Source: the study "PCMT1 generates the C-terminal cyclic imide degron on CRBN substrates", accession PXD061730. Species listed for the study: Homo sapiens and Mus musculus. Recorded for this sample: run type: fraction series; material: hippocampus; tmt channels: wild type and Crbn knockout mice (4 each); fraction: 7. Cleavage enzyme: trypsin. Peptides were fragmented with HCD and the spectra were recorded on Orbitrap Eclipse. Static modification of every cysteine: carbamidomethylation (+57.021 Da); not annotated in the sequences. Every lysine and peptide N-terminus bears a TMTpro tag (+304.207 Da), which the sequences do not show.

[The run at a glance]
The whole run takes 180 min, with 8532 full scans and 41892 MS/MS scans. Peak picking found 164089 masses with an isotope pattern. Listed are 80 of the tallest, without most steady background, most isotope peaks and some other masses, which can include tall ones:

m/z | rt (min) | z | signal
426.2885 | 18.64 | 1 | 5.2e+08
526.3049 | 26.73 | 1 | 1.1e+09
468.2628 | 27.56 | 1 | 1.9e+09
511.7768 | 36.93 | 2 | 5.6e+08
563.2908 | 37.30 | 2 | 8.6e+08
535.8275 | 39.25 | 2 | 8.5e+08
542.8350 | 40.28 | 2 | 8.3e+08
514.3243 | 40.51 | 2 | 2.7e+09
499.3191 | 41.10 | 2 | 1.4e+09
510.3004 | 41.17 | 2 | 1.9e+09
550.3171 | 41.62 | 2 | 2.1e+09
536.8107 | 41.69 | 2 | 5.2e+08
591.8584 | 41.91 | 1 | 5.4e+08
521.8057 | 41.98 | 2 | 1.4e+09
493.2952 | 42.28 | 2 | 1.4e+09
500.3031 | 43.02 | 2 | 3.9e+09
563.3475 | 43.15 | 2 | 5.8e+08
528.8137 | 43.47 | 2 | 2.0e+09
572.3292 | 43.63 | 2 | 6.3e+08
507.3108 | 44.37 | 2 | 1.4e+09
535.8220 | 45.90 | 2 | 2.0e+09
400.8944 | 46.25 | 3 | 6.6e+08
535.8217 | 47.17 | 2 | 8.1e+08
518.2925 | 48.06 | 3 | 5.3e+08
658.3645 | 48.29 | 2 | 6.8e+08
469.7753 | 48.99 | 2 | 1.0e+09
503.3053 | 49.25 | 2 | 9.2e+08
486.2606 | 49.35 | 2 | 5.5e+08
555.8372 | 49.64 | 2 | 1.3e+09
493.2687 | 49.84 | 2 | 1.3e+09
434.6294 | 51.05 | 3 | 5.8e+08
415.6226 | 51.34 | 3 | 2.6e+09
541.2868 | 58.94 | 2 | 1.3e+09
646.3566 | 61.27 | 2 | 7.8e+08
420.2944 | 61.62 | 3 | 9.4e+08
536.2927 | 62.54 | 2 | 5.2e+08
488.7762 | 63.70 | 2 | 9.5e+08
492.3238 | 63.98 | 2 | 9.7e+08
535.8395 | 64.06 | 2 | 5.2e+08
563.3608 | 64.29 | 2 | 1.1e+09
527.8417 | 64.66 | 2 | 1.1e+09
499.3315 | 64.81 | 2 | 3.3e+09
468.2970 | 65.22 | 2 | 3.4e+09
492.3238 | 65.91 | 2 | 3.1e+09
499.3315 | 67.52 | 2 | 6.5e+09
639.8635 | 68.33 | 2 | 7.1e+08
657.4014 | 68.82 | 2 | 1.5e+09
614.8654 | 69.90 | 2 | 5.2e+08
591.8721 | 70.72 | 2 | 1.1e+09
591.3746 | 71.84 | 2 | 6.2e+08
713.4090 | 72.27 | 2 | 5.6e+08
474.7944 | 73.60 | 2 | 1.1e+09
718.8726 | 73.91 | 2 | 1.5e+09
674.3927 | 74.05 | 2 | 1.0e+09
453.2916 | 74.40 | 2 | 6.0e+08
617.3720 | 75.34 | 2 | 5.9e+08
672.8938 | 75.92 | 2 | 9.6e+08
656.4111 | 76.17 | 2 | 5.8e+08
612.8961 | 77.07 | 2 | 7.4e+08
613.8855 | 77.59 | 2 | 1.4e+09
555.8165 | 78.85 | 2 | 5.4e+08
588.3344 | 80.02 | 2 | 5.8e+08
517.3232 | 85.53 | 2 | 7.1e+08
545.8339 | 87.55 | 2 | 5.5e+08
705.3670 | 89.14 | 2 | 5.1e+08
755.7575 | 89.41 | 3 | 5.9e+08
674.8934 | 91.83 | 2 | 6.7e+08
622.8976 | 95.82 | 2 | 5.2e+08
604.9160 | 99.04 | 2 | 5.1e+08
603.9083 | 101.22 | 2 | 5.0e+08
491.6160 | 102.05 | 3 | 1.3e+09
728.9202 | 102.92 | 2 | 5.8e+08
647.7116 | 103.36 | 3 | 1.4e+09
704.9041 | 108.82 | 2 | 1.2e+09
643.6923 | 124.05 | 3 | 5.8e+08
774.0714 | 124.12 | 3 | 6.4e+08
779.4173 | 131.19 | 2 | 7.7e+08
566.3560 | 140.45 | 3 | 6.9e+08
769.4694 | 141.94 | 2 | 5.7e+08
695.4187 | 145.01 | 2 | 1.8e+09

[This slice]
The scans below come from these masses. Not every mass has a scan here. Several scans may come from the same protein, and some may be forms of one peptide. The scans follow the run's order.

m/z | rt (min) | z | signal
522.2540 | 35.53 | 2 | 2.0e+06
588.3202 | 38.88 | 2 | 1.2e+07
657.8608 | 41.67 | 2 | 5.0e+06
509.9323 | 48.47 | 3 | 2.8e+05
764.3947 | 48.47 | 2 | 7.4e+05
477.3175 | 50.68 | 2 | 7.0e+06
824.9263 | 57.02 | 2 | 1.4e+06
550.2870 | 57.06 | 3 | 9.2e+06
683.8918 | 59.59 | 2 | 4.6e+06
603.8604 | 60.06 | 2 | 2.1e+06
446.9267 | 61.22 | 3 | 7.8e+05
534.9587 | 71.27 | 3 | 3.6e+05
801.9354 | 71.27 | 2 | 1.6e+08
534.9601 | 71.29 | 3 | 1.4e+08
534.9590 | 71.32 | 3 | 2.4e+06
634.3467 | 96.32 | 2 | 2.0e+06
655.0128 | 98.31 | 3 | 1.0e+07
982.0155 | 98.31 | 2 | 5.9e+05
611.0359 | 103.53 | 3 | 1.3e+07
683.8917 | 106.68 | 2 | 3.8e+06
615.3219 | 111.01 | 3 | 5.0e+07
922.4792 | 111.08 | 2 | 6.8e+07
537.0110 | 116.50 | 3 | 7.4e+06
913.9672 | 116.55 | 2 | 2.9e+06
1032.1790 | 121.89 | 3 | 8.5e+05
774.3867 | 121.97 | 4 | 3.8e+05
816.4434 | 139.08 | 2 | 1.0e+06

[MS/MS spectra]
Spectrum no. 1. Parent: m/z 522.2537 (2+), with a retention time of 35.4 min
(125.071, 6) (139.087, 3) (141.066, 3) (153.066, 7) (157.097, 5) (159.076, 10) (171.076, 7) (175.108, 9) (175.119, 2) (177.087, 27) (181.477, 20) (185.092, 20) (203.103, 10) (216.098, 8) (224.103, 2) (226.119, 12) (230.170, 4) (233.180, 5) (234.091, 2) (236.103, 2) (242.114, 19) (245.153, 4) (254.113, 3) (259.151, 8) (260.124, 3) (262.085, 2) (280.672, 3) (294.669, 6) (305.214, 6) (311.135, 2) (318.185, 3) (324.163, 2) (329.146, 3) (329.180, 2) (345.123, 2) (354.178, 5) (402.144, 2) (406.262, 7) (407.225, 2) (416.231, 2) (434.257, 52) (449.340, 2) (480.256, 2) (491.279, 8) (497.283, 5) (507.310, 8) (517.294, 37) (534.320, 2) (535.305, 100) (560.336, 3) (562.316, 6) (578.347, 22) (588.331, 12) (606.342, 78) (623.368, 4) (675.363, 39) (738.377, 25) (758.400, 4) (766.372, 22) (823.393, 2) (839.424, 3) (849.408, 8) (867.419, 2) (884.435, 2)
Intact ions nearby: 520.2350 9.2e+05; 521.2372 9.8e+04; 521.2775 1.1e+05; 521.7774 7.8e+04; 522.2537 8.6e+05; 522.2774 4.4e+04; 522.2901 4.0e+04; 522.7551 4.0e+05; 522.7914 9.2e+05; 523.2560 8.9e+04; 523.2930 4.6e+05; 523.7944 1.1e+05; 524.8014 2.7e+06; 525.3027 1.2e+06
ID: ETACTTG (very likely)
Assigned peaks: 159.08 (y2-H2O) | 175.11 (int(TT-CO)) | 177.09 (y2) | 185.09 (int(TT-H2O)) | 203.10 (int(TT)) | 234.09 (int(CT-CO)) | 260.12 (y3-H2O) | 262.09 (int(CT)) | 305.21 (intact tag) | 406.26 (a1) | 434.26 (b1) | 507.31 (a2) | 517.29 (b2-H2O) | 535.31 (b2) | 578.35 (a3) | 588.33 (b3-H2O) | 606.34 (b3) | 738.38 (a4) | 766.37 (b4) | 839.42 (a5) | 849.41 (b5-H2O) | 867.42 (b5)

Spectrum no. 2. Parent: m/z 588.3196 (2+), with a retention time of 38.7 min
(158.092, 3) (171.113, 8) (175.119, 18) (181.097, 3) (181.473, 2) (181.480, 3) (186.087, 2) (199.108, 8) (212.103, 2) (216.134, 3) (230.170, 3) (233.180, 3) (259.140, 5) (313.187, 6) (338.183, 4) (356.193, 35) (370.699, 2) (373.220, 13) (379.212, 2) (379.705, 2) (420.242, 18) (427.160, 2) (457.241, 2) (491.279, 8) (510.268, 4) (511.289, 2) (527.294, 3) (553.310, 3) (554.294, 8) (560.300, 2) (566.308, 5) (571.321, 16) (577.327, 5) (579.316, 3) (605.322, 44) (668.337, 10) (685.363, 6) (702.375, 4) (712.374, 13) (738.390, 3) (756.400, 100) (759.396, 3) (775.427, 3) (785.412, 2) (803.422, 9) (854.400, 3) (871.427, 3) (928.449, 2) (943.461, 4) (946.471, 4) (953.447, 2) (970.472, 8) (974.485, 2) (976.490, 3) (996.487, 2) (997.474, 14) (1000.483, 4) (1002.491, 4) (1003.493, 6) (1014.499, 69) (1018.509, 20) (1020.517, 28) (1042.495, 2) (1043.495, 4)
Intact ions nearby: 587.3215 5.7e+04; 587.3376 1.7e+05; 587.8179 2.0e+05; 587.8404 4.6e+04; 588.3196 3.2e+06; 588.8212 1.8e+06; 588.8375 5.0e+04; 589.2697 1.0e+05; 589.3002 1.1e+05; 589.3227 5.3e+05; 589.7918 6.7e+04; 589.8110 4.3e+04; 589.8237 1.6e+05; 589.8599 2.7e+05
ID: DANPTPTR (near certain)
Assigned peaks: 158.09 (y1-NH3) | 171.11 (int(PT-CO)) | 175.12 (y1) | 181.10 (int(PT-H2O)) | 186.09 (int(AN)) | 199.11 (int(PT)) | 212.10 (int(NP)) | 259.14 (y2-NH3) | 356.19 (y3-NH3) | 373.22 (y3) | 420.24 (b1) | 457.24 (y4-NH3) | 491.28 (b2) | 553.31 (y5-H2O) | 554.29 (y5-NH3) | 571.32 (y5) | 577.33 (a3) | 579.32 (precursor-H2O++) | 605.32 (b3) | 668.34 (y6-NH3) | 685.36 (y6) | 702.38 (b4) | 738.39 (y7-H2O) | 756.40 (y7) | 775.43 (a5) | 785.41 (b5-H2O) | 803.42 (b5)

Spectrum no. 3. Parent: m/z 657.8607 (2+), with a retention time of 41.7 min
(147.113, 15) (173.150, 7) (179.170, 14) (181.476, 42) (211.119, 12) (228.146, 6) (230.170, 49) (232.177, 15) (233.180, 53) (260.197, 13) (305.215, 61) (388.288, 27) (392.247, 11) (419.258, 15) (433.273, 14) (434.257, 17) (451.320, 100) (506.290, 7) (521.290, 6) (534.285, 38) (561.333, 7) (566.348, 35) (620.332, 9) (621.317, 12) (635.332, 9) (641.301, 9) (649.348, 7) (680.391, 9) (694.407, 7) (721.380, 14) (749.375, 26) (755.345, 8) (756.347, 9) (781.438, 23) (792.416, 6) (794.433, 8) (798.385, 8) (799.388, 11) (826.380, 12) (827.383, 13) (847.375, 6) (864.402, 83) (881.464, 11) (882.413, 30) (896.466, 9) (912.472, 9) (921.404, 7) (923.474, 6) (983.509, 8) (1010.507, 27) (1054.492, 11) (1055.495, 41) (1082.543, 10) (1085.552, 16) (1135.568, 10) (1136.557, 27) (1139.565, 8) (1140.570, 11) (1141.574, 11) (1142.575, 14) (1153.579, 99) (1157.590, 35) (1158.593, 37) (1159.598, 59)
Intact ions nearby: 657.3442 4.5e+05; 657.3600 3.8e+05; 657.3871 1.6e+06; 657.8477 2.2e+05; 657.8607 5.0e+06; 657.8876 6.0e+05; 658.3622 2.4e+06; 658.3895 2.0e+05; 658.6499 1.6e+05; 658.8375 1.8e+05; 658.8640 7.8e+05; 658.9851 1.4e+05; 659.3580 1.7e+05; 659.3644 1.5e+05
ID: ESNGGDK (near certain)
Assigned peaks: 305.22 (intact tag) | 434.26 (b1) | 451.32 (y1) | 521.29 (b2) | 566.35 (y2) | 635.33 (b3) | 649.35 (precursor-NH3++) | 680.39 (y4) | 721.38 (a5) | 749.38 (b5) | 794.43 (y5) | 847.38 (b6-NH3) | 864.40 (b6) | 881.46 (y6)

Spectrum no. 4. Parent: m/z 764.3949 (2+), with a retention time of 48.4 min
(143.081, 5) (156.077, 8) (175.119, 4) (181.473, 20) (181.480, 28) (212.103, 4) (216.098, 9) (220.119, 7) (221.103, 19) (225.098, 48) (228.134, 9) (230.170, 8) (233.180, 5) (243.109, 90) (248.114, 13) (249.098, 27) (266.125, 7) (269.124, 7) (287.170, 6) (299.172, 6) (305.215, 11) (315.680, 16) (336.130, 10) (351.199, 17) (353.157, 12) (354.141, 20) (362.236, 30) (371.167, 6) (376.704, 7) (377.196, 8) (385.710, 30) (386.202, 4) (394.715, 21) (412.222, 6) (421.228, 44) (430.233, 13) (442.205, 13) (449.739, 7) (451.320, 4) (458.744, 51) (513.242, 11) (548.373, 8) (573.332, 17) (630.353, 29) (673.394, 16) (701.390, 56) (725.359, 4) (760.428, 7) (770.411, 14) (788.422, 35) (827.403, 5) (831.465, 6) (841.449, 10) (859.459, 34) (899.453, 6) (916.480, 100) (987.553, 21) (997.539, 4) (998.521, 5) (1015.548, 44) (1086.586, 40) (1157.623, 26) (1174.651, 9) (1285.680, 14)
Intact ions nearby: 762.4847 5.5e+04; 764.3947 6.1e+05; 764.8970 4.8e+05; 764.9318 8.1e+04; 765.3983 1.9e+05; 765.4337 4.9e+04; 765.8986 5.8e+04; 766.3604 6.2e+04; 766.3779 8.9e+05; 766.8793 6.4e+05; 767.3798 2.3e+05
ID: GPNGASAGVAAQHS (near certain)
Assigned peaks: 143.08 (int(AA)) | 212.10 (int(PN)) | 216.10 (int(GAS)) | 225.10 (y2-H2O) | 228.13 (int(AGV)) | 243.11 (y2) | 266.13 (int(QH)) | 269.12 (int(PNG)) | 299.17 (int(AGVA)) | 305.22 (intact tag) | 353.16 (y3-H2O) | 354.14 (y3-NH3) | 362.24 (b1) | 371.17 (y3) | 442.21 (y4) | 513.24 (y5) | 573.33 (b3) | 630.35 (b4) | 673.39 (a5) | 701.39 (b5) | 760.43 (a6) | 770.41 (b6-H2O) | 788.42 (b6) | 827.40 (y9) | 831.47 (a7) | 841.45 (b7-H2O) | 859.46 (b7) | 899.45 (b8-NH3) | 916.48 (b8) | 987.55 (a9) | 997.54 (b9-H2O) | 998.52 (b9-NH3) | 1015.55 (b9) | 1086.59 (b10) | 1157.62 (b11) | 1285.68 (b12)

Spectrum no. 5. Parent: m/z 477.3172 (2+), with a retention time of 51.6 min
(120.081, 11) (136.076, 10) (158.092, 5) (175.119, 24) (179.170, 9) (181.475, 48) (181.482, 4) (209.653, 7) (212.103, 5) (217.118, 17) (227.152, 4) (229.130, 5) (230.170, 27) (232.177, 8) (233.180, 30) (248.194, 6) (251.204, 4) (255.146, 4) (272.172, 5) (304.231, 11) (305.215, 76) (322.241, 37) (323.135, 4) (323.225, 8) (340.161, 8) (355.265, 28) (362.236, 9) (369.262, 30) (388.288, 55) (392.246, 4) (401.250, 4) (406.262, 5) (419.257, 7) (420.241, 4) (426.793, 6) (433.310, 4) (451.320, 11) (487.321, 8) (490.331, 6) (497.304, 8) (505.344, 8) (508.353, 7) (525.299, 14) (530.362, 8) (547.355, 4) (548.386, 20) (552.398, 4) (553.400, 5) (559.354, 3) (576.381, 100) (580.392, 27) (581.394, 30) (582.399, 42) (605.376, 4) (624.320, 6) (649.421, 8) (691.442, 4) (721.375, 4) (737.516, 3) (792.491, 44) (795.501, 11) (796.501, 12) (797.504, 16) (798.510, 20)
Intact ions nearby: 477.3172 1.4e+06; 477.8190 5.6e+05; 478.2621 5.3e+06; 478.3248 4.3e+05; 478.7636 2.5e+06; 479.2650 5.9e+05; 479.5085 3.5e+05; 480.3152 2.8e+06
ID: unassigned

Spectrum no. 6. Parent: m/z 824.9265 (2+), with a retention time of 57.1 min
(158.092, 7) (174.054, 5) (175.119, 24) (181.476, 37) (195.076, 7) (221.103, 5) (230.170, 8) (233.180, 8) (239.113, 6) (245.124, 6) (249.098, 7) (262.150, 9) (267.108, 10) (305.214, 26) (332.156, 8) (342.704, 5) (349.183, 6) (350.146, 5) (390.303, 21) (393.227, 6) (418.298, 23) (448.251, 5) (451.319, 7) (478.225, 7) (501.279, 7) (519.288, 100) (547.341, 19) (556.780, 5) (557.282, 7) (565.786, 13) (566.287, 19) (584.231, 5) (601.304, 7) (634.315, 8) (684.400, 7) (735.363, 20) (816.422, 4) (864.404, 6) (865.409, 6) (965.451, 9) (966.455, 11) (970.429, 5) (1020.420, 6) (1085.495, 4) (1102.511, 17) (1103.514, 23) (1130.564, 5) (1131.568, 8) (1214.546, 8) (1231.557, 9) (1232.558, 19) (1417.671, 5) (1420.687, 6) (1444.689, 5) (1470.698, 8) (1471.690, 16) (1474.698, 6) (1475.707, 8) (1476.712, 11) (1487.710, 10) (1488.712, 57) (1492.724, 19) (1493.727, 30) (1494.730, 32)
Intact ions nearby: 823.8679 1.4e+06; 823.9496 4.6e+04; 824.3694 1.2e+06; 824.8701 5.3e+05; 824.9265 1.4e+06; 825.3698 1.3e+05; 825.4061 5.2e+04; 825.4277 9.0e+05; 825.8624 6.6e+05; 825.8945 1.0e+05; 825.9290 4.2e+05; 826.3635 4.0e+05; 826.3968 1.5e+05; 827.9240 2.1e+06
ID: IEHTETDAVSSR (near certain)
Assigned peaks: 158.09 (y1-NH3) | 175.12 (y1) | 221.10 (int(HT-H2O)) | 239.11 (int(HT)) | 245.12 (y2-NH3) | 249.10 (int(EH-H2O)) | 262.15 (y2) | 267.11 (int(EH)) | 305.21 (intact tag) | 332.16 (y3-NH3) | 349.18 (y3) | 390.30 (a1) | 418.30 (b1) | 448.25 (y4) | 501.28 (y5-H2O) | 519.29 (y5) | 547.34 (b2) | 556.78 (b7-H2O++) | 557.28 (b7-H2O++ iso1) | 565.79 (b7++) | 601.30 (b8++) | 634.32 (y6) | 684.40 (b3) | 735.36 (y7) | 864.40 (y8) | 865.41 (y8 iso1) | 965.45 (y9) | 966.46 (y9 iso1) | 1085.50 (y10-NH3) | 1102.51 (y10) | 1103.51 (y10 iso1) | 1130.56 (b7) | 1231.56 (y11)

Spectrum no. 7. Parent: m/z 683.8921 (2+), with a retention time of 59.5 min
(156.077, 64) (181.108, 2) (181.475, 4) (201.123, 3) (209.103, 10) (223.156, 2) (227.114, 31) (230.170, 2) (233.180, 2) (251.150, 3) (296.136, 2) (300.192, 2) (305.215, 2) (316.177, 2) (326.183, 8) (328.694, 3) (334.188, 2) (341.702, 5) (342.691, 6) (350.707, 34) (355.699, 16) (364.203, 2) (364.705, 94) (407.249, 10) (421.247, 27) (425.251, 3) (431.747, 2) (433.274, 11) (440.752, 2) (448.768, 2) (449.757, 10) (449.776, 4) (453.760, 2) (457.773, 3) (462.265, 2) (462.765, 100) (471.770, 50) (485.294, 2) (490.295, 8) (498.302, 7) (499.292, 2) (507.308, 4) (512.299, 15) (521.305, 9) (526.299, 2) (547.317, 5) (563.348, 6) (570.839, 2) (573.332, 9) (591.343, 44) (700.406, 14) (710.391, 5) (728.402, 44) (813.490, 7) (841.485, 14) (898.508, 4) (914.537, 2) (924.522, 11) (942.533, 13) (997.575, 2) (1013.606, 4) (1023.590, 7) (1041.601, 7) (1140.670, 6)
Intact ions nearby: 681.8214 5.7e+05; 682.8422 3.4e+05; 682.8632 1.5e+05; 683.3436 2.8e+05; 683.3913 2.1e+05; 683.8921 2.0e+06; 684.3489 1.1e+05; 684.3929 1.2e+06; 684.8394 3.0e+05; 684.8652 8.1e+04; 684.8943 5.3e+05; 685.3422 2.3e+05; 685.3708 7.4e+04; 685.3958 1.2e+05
ID: QGTHITVVAH (near certain)
Assigned peaks: 156.08 (y1) | 201.12 (int(TV)) | 209.10 (y2-H2O) | 223.16 (int(HI-CO)) | 227.11 (y2) | 251.15 (int(HI)) | 296.14 (int(GTH)) | 300.19 (int(TVV)) | 305.22 (intact tag) | 326.18 (y3) | 421.25 (b5++) | 425.25 (y4) | 433.27 (b1) | 462.77 (b6-H2O++) | 471.77 (b6++) | 490.30 (b2) | 512.30 (b7-H2O++) | 521.31 (b7++) | 526.30 (y5) | 563.35 (a3) | 570.84 (b8++) | 573.33 (b3-H2O) | 591.34 (b3) | 700.41 (a4) | 710.39 (b4-H2O) | 728.40 (b4) | 813.49 (a5) | 841.49 (b5) | 914.54 (a6) | 924.52 (b6-H2O) | 942.53 (b6) | 1013.61 (a7) | 1023.59 (b7-H2O) | 1041.60 (b7) | 1140.67 (b8)

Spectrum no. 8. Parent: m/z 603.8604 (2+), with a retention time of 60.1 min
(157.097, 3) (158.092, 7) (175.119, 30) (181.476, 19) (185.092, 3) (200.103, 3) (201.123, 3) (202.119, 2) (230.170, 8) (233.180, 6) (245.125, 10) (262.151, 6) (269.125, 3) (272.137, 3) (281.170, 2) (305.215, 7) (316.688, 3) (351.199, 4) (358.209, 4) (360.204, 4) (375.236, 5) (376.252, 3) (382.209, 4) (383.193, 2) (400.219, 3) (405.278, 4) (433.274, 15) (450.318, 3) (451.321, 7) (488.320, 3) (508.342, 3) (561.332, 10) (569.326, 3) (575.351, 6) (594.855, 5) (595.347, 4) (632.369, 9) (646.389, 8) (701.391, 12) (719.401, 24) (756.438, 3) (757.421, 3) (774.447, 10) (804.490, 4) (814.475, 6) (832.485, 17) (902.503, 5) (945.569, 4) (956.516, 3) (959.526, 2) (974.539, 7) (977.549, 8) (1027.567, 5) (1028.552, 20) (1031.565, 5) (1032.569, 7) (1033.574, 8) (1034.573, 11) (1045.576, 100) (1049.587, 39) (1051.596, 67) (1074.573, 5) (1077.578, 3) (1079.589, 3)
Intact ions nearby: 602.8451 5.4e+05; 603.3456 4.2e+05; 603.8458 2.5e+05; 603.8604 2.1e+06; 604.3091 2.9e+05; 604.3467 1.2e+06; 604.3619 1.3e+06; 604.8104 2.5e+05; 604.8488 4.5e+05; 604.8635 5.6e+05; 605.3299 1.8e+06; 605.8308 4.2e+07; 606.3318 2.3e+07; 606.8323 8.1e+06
ID: QQASIISR (near certain)
Assigned peaks: 158.09 (y1-NH3) | 175.12 (y1) | 245.13 (y2-NH3) | 262.15 (y2) | 305.22 (intact tag) | 358.21 (y3-NH3) | 375.24 (y3) | 400.22 (int(QASI)) | 405.28 (a1) | 433.27 (b1) | 488.32 (y4) | 561.33 (b2) | 575.35 (y5) | 594.86 (precursor-H2O++) | 595.35 (precursor-NH3++) | 632.37 (b3) | 646.39 (y6) | 701.39 (b4-H2O) | 719.40 (b4) | 756.44 (y7-H2O) | 757.42 (y7-NH3) | 774.45 (y7) | 804.49 (a5) | 814.48 (b5-H2O) | 832.49 (b5) | 945.57 (b6)

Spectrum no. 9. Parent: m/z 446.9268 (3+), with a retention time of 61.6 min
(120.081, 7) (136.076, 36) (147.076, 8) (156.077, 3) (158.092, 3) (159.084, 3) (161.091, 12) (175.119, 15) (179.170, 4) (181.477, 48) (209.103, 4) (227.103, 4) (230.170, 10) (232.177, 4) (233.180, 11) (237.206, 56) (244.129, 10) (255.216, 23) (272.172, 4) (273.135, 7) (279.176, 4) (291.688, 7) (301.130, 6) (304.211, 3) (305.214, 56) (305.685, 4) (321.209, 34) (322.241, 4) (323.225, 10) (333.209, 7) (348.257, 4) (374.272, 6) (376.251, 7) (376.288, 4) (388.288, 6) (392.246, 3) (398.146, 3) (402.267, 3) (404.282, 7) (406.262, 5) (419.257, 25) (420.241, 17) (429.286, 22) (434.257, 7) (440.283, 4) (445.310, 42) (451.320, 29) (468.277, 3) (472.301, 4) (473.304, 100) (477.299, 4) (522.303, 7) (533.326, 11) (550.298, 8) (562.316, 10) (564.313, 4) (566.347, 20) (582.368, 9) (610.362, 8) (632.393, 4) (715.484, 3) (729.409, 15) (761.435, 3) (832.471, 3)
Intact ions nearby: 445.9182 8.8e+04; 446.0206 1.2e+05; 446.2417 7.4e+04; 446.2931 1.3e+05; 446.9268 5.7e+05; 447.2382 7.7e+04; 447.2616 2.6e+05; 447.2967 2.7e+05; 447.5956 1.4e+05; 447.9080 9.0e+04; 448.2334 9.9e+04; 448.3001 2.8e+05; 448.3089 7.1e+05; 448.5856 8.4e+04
ID: not identified

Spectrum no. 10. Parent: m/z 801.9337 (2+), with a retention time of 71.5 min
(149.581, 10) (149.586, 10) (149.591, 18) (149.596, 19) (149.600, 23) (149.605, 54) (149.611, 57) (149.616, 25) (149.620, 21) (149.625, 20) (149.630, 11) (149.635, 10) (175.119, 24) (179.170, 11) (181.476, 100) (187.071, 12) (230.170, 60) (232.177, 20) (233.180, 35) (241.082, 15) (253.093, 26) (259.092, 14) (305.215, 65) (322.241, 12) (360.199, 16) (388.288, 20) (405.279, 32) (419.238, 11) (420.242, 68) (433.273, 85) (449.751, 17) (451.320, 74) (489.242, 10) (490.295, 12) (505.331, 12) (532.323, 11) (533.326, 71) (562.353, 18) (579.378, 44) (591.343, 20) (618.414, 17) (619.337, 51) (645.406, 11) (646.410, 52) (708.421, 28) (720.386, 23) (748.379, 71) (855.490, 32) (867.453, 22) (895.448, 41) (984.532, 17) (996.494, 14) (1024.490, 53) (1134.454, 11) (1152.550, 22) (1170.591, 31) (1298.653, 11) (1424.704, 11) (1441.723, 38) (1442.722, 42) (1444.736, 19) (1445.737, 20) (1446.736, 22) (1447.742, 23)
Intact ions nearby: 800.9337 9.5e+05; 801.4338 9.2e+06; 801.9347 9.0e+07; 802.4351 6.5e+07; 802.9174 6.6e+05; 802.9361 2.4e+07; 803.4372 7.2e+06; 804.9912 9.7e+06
ID: QGEEFEQK (near certain)
Assigned peaks: 305.22 (intact tag) | 405.28 (a1) | 419.24 (y4-H2O++) | 433.27 (b1) | 451.32 (y1) | 490.30 (b2) | 562.35 (y2-NH3) | 579.38 (y2) | 591.34 (a3) | 619.34 (b3) | 708.42 (y3) | 720.39 (a4) | 748.38 (b4) | 855.49 (y4) | 867.45 (a5) | 895.45 (b5) | 984.53 (y5) | 996.49 (a6) | 1024.49 (b6) | 1152.55 (b7) | 1170.59 (y7)

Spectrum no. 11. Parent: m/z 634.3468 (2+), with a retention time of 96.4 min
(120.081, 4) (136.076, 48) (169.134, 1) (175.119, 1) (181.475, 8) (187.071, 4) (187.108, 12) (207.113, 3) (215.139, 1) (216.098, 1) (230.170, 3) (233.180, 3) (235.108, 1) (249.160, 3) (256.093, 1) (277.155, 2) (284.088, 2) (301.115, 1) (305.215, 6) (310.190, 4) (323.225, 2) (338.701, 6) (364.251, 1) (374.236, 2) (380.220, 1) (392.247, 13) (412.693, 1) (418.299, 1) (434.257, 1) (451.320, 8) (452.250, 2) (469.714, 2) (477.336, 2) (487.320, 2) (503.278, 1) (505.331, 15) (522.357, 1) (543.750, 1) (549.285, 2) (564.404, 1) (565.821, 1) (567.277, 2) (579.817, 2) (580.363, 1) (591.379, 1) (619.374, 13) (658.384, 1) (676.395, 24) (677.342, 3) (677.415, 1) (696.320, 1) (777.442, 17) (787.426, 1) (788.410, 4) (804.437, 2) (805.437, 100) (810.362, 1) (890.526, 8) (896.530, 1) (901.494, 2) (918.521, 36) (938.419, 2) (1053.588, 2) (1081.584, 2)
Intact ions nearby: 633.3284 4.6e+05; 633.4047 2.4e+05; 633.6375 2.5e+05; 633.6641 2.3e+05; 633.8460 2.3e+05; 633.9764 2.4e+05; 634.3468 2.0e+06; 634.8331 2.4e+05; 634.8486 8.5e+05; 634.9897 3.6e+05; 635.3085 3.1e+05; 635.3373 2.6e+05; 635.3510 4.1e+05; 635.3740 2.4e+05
ID: SINGELYAP (near certain)
Assigned peaks: 136.08 (Y immonium) | 187.07 (int(GE)) | 187.11 (y2) | 207.11 (int(YA-CO)) | 235.11 (int(YA)) | 249.16 (int(LY-CO)) | 277.16 (int(LY)) | 301.12 (int(NGE)) | 305.22 (intact tag) | 364.25 (a1) | 392.25 (b1) | 477.34 (a2) | 487.32 (b2-H2O) | 505.33 (b2) | 591.38 (a3) | 619.37 (b3) | 658.38 (b4-H2O) | 676.40 (b4) | 777.44 (a5) | 787.43 (b5-H2O) | 788.41 (b5-NH3) | 805.44 (b5) | 890.53 (a6) | 901.49 (b6-NH3) | 918.52 (b6) | 1053.59 (a7) | 1081.58 (b7)

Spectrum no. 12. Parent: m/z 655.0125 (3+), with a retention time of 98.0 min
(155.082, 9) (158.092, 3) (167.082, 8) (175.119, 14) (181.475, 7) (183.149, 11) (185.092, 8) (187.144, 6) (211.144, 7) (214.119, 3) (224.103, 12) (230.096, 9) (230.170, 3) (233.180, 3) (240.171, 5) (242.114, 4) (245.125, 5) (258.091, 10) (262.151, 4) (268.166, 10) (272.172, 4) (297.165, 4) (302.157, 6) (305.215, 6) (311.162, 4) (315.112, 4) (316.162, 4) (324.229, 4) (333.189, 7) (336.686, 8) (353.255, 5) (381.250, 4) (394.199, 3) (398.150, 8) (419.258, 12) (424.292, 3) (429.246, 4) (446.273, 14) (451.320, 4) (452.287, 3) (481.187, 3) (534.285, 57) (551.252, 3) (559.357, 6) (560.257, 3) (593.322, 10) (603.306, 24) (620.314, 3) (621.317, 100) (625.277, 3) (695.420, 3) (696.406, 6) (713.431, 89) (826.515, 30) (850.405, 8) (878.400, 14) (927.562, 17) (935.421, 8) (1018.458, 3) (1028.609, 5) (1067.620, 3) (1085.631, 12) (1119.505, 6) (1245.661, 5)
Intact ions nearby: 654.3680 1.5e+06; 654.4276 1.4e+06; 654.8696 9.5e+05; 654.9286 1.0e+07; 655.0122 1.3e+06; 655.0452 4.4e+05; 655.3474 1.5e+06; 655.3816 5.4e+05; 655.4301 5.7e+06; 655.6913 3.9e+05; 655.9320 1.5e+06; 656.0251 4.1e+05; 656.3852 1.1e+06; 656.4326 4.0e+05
ID: NDSPCGTTIGPILASR (near certain)
Assigned peaks: 155.08 (int(GP)) | 158.09 (y1-NH3) | 167.08 (int(SP-H2O)) | 175.12 (y1) | 183.15 (int(PI-CO)) | 185.09 (int(SP)) | 211.14 (int(PI)) | 230.10 (int(PC-CO)) | 245.13 (y2-NH3) | 258.09 (int(PC)) | 262.15 (y2) | 268.17 (int(IGP)) | 305.22 (intact tag) | 315.11 (int(PCG)) | 316.16 (y3-NH3) | 324.23 (int(PIL)) | 333.19 (y3) | 381.25 (int(IGPI)) | 419.26 (b1) | 429.25 (y4-NH3) | 446.27 (y4) | 534.29 (b2) | 559.36 (y5) | 593.32 (a3) | 603.31 (b3-H2O) | 621.32 (b3) | 695.42 (y7-H2O) | 696.41 (y7-NH3) | 713.43 (y7) | 826.52 (y8) | 850.41 (a5) | 878.40 (b5) | 927.56 (y9) | 935.42 (b6) | 1018.46 (b7-H2O) | 1028.61 (y10) | 1067.62 (y11-H2O) | 1085.63 (y11) | 1119.51 (b8-H2O) | 1245.66 (y12)

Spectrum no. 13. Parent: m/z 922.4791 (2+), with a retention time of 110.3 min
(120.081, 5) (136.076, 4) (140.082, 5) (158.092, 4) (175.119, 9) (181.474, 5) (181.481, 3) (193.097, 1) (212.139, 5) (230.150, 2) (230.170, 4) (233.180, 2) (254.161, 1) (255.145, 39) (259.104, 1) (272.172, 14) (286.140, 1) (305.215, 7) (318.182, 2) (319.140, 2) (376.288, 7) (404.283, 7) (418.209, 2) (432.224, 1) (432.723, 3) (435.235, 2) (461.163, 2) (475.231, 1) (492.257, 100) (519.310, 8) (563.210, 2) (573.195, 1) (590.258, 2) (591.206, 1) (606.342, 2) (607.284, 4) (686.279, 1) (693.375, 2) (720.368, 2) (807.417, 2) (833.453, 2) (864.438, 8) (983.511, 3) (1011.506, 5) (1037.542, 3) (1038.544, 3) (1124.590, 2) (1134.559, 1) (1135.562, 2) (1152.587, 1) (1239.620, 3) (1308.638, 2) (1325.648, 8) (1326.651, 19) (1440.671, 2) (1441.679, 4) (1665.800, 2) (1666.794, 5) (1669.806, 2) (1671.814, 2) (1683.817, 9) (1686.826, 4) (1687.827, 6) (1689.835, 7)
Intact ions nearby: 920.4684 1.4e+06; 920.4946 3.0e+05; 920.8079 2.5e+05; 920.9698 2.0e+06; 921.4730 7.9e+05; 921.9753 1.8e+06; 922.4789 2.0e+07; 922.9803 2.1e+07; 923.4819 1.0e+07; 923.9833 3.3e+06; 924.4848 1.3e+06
ID: VDSSNGFLIDGYPR (near certain)
Assigned peaks: 120.08 (F immonium) | 136.08 (Y immonium) | 158.09 (y1-NH3) | 175.12 (y1) | 254.16 (y2-H2O) | 255.15 (y2-NH3) | 259.10 (int(SNG)) | 272.17 (y2) | 286.14 (int(IDG)) | 305.22 (intact tag) | 318.18 (int(GFL)) | 319.14 (int(NGF)) | 376.29 (a1) | 404.28 (b1) | 418.21 (y3-NH3) | 432.22 (int(NGFL)) | 435.24 (y3) | 475.23 (y4-NH3) | 492.26 (y4) | 519.31 (b2) | 590.26 (y5-NH3) | 606.34 (b3) | 607.28 (y5) | 693.38 (b4) | 720.37 (y6) | 807.42 (b5) | 833.45 (y7) | 864.44 (b6) | 983.51 (a7) | 1011.51 (b7) | 1037.54 (y9) | 1038.54 (y9 iso1) | 1124.59 (b8) | 1134.56 (y10-NH3) | 1325.65 (y12) | 1440.67 (y13)

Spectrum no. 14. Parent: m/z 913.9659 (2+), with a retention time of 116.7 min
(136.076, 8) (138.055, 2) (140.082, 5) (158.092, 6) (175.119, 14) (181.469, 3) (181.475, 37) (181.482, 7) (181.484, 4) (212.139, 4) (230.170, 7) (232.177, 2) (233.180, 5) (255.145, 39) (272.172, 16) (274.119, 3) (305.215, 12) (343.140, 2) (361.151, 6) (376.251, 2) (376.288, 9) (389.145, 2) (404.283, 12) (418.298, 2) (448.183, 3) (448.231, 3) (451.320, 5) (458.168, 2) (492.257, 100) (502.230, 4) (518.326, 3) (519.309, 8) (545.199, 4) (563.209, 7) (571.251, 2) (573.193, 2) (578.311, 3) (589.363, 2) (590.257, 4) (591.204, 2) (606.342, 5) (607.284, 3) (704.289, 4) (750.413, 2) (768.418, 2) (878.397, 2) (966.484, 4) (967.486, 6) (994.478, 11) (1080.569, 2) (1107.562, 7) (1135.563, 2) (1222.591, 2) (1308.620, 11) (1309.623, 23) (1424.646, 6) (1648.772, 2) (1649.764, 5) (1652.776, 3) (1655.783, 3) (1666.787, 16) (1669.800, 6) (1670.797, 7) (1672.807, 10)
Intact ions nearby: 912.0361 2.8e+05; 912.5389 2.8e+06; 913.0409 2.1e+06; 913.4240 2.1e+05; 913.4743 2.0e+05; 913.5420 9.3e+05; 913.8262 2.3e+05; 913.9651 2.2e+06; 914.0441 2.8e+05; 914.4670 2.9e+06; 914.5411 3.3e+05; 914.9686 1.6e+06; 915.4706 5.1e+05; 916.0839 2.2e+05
Relative to scan 13, the neutral mass is about 17.03 Da lighter. The peaks in common include scan 13's b1, b2, b3, y1, y2, y4 and y5. Shifted by that mass: scan 13's b7 to 994.48, b8 to 1107.56, y12 to 1308.62.
ID: VDSSN[-17.0265]GFLIDGYPR (likely)
Assigned peaks: 136.08 (Y immonium) | 158.09 (y1-NH3) | 175.12 (y1) | 255.15 (y2-NH3) | 272.17 (y2) | 305.22 (intact tag) | 376.29 (a1) | 389.15 (int(SN[-17.0265]GF)) | 404.28 (b1) | 492.26 (y4) | 519.31 (b2) | 590.26 (y5-NH3) | 606.34 (b3) | 607.28 (y5) | 966.48 (a7) | 994.48 (b7) | 1107.56 (b8) | 1308.62 (y12)

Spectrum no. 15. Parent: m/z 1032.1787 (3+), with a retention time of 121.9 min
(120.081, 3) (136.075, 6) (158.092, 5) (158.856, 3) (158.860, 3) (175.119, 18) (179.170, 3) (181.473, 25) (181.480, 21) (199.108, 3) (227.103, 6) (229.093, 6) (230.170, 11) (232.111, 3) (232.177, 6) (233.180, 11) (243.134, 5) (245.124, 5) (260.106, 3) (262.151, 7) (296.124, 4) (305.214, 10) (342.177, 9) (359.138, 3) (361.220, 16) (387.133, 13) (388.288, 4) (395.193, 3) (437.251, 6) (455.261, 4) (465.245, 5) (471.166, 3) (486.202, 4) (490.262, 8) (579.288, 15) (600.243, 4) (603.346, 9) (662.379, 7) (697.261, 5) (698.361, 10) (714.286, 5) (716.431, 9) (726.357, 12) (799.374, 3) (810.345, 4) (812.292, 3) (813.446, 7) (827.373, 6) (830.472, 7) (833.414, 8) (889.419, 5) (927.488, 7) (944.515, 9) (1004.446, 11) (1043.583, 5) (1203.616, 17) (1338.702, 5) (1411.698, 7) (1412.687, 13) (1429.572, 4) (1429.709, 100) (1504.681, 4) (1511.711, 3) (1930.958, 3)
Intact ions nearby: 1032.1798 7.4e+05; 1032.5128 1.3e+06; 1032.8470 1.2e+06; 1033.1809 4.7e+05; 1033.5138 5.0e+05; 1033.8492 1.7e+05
ID: CNFYDNKDPECVNNLLEVSR (near certain)
Assigned peaks: 120.08 (F immonium) | 136.08 (Y immonium) | 158.09 (y1-NH3) | 175.12 (y1) | 199.11 (int(PE-CO)) | 227.10 (int(PE)) | 229.09 (int(NN)) | 232.11 (int(CV-CO)) | 243.13 (int(LE)) | 245.12 (y2-NH3) | 260.11 (int(CV)) | 262.15 (y2) | 305.21 (intact tag) | 342.18 (int(NNL)) | 361.22 (y3) | 387.13 (int(PEC)) | 437.25 (a1) | 455.26 (int(NNLL)) | 465.25 (b1) | 486.20 (int(PECV)) | 490.26 (y4) | 579.29 (b2) | 600.24 (int(PECVN)) | 603.35 (y5) | 662.38 (int(DNK)) | 698.36 (a3) | 714.29 (int(PECVNN)) | 716.43 (y6) | 726.36 (b3) | 813.45 (y7-NH3) | 830.47 (y7) | 833.41 (b8++) | 889.42 (b4) | 927.49 (y8-NH3) | 944.52 (y8) | 1004.45 (b5) | 1043.58 (y9) | 1203.62 (y10) | 1411.70 (y12-H2O) | 1412.69 (y12-NH3) | 1429.71 (y12)

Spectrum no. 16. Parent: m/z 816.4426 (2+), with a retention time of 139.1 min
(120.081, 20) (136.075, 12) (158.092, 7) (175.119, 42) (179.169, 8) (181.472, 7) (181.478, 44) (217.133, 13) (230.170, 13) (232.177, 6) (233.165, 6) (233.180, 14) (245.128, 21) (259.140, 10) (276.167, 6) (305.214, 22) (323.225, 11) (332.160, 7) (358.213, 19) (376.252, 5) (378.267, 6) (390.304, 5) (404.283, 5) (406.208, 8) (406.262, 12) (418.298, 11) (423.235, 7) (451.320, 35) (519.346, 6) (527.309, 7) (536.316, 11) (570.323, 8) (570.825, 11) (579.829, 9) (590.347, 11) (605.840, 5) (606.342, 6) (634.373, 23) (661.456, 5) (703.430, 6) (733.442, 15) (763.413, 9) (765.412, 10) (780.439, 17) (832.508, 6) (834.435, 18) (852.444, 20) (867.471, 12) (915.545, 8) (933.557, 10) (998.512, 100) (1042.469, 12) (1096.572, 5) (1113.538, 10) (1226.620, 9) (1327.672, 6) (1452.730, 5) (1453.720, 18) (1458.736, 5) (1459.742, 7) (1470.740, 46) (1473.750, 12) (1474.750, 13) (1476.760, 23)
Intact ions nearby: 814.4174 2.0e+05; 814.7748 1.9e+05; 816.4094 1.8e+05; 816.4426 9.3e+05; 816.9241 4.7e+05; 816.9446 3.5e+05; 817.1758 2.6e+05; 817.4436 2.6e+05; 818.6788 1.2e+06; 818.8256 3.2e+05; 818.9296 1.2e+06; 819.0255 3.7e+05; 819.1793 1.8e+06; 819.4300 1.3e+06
ID: TIDMSPFLFTR (near certain)
Assigned peaks: 120.08 (F immonium) | 158.09 (y1-NH3) | 175.12 (y1) | 217.13 (int(PF-CO)) | 245.13 (int(PF)) | 259.14 (y2-NH3) | 276.17 (y2) | 305.21 (intact tag) | 332.16 (int(SPF)) | 358.21 (int(PFL)) | 378.27 (a1) | 406.21 (y3-NH3) | 406.26 (b1) | 423.24 (y3) | 519.35 (b2) | 536.32 (y4) | 634.37 (b3) | 763.41 (y6-NH3) | 765.41 (b4) | 780.44 (y6) | 834.44 (b5-H2O) | 852.44 (b5) | 867.47 (y7) | 998.51 (y8) | 1096.57 (b7) | 1113.54 (y9) | 1226.62 (y10)

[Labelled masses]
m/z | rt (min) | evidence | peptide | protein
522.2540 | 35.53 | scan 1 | ETACTTG | Dnpep
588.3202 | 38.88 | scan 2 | DANPTPTR | Osbpl8
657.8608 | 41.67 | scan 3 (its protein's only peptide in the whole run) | ESNGGDK | Dusp19 (rests on one peptide)
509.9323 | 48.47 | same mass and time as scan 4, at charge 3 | GPNGASAGVAAQHS | Pdhb
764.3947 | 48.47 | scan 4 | GPNGASAGVAAQHS | Pdhb
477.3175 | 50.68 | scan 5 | unlabelled | -
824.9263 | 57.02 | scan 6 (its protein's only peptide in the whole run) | IEHTETDAVSSR | Tmem63b (rests on one peptide)
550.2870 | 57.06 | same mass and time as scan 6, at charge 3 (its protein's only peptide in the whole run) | IEHTETDAVSSR | Tmem63b (rests on one peptide)
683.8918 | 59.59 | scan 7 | QGTHITVVAH | Pdhb
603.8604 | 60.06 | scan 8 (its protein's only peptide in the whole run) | QQASIISR | Ift81 (rests on one peptide)
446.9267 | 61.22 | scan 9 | unlabelled | -
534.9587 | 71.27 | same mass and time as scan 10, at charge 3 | QGEEFEQK | Ak1
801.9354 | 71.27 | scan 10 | QGEEFEQK | Ak1
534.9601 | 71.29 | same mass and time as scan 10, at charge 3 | QGEEFEQK | Ak1
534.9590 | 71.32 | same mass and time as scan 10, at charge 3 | QGEEFEQK | Ak1
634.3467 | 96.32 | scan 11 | SINGELYAP | Snx27
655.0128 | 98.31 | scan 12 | NDSPCGTTIGPILASR | Dnpep
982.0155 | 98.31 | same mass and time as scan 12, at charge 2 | NDSPCGTTIGPILASR | Dnpep
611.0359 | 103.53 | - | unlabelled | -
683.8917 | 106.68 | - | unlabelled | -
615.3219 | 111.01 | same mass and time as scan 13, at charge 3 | VDSSNGFLIDGYPR | Ak1
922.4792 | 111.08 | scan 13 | VDSSNGFLIDGYPR | Ak1
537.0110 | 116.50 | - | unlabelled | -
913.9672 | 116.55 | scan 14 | VDSSN[-17.0265]GFLIDGYPR (uncertain) | Ak1, if the peptide is right
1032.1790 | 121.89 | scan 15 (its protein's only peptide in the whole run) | CNFYDNKDPECVNNLLEVSR | Ctsa (rests on one peptide)
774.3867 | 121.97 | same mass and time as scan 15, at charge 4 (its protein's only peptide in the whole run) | CNFYDNKDPECVNNLLEVSR | Ctsa (rests on one peptide)
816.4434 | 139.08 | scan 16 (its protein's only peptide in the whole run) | TIDMSPFLFTR | Foxred1 (rests on one peptide)

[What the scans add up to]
- Scans 1 and 12: 2 peptides of Aspartyl aminopeptidase (Dnpep, Q9Z2W0). These scans cover residues 407-422 and 442-448 of its 473 residues.
- Scans 4 and 7: 2 peptides of Pyruvate dehydrogenase E1 component subunit beta, mitochondrial (Pdhb, Q9D051). These scans cover residues 146-159 and 233-242 of its 359 residues.
- Scans 10 and 13: 2 peptides of Adenylate kinase isoenzyme 1 (Ak1, Q9R0Y5). These scans cover residues 84-97 and 101-108 of its 194 residues. Scan 14 may belong here too.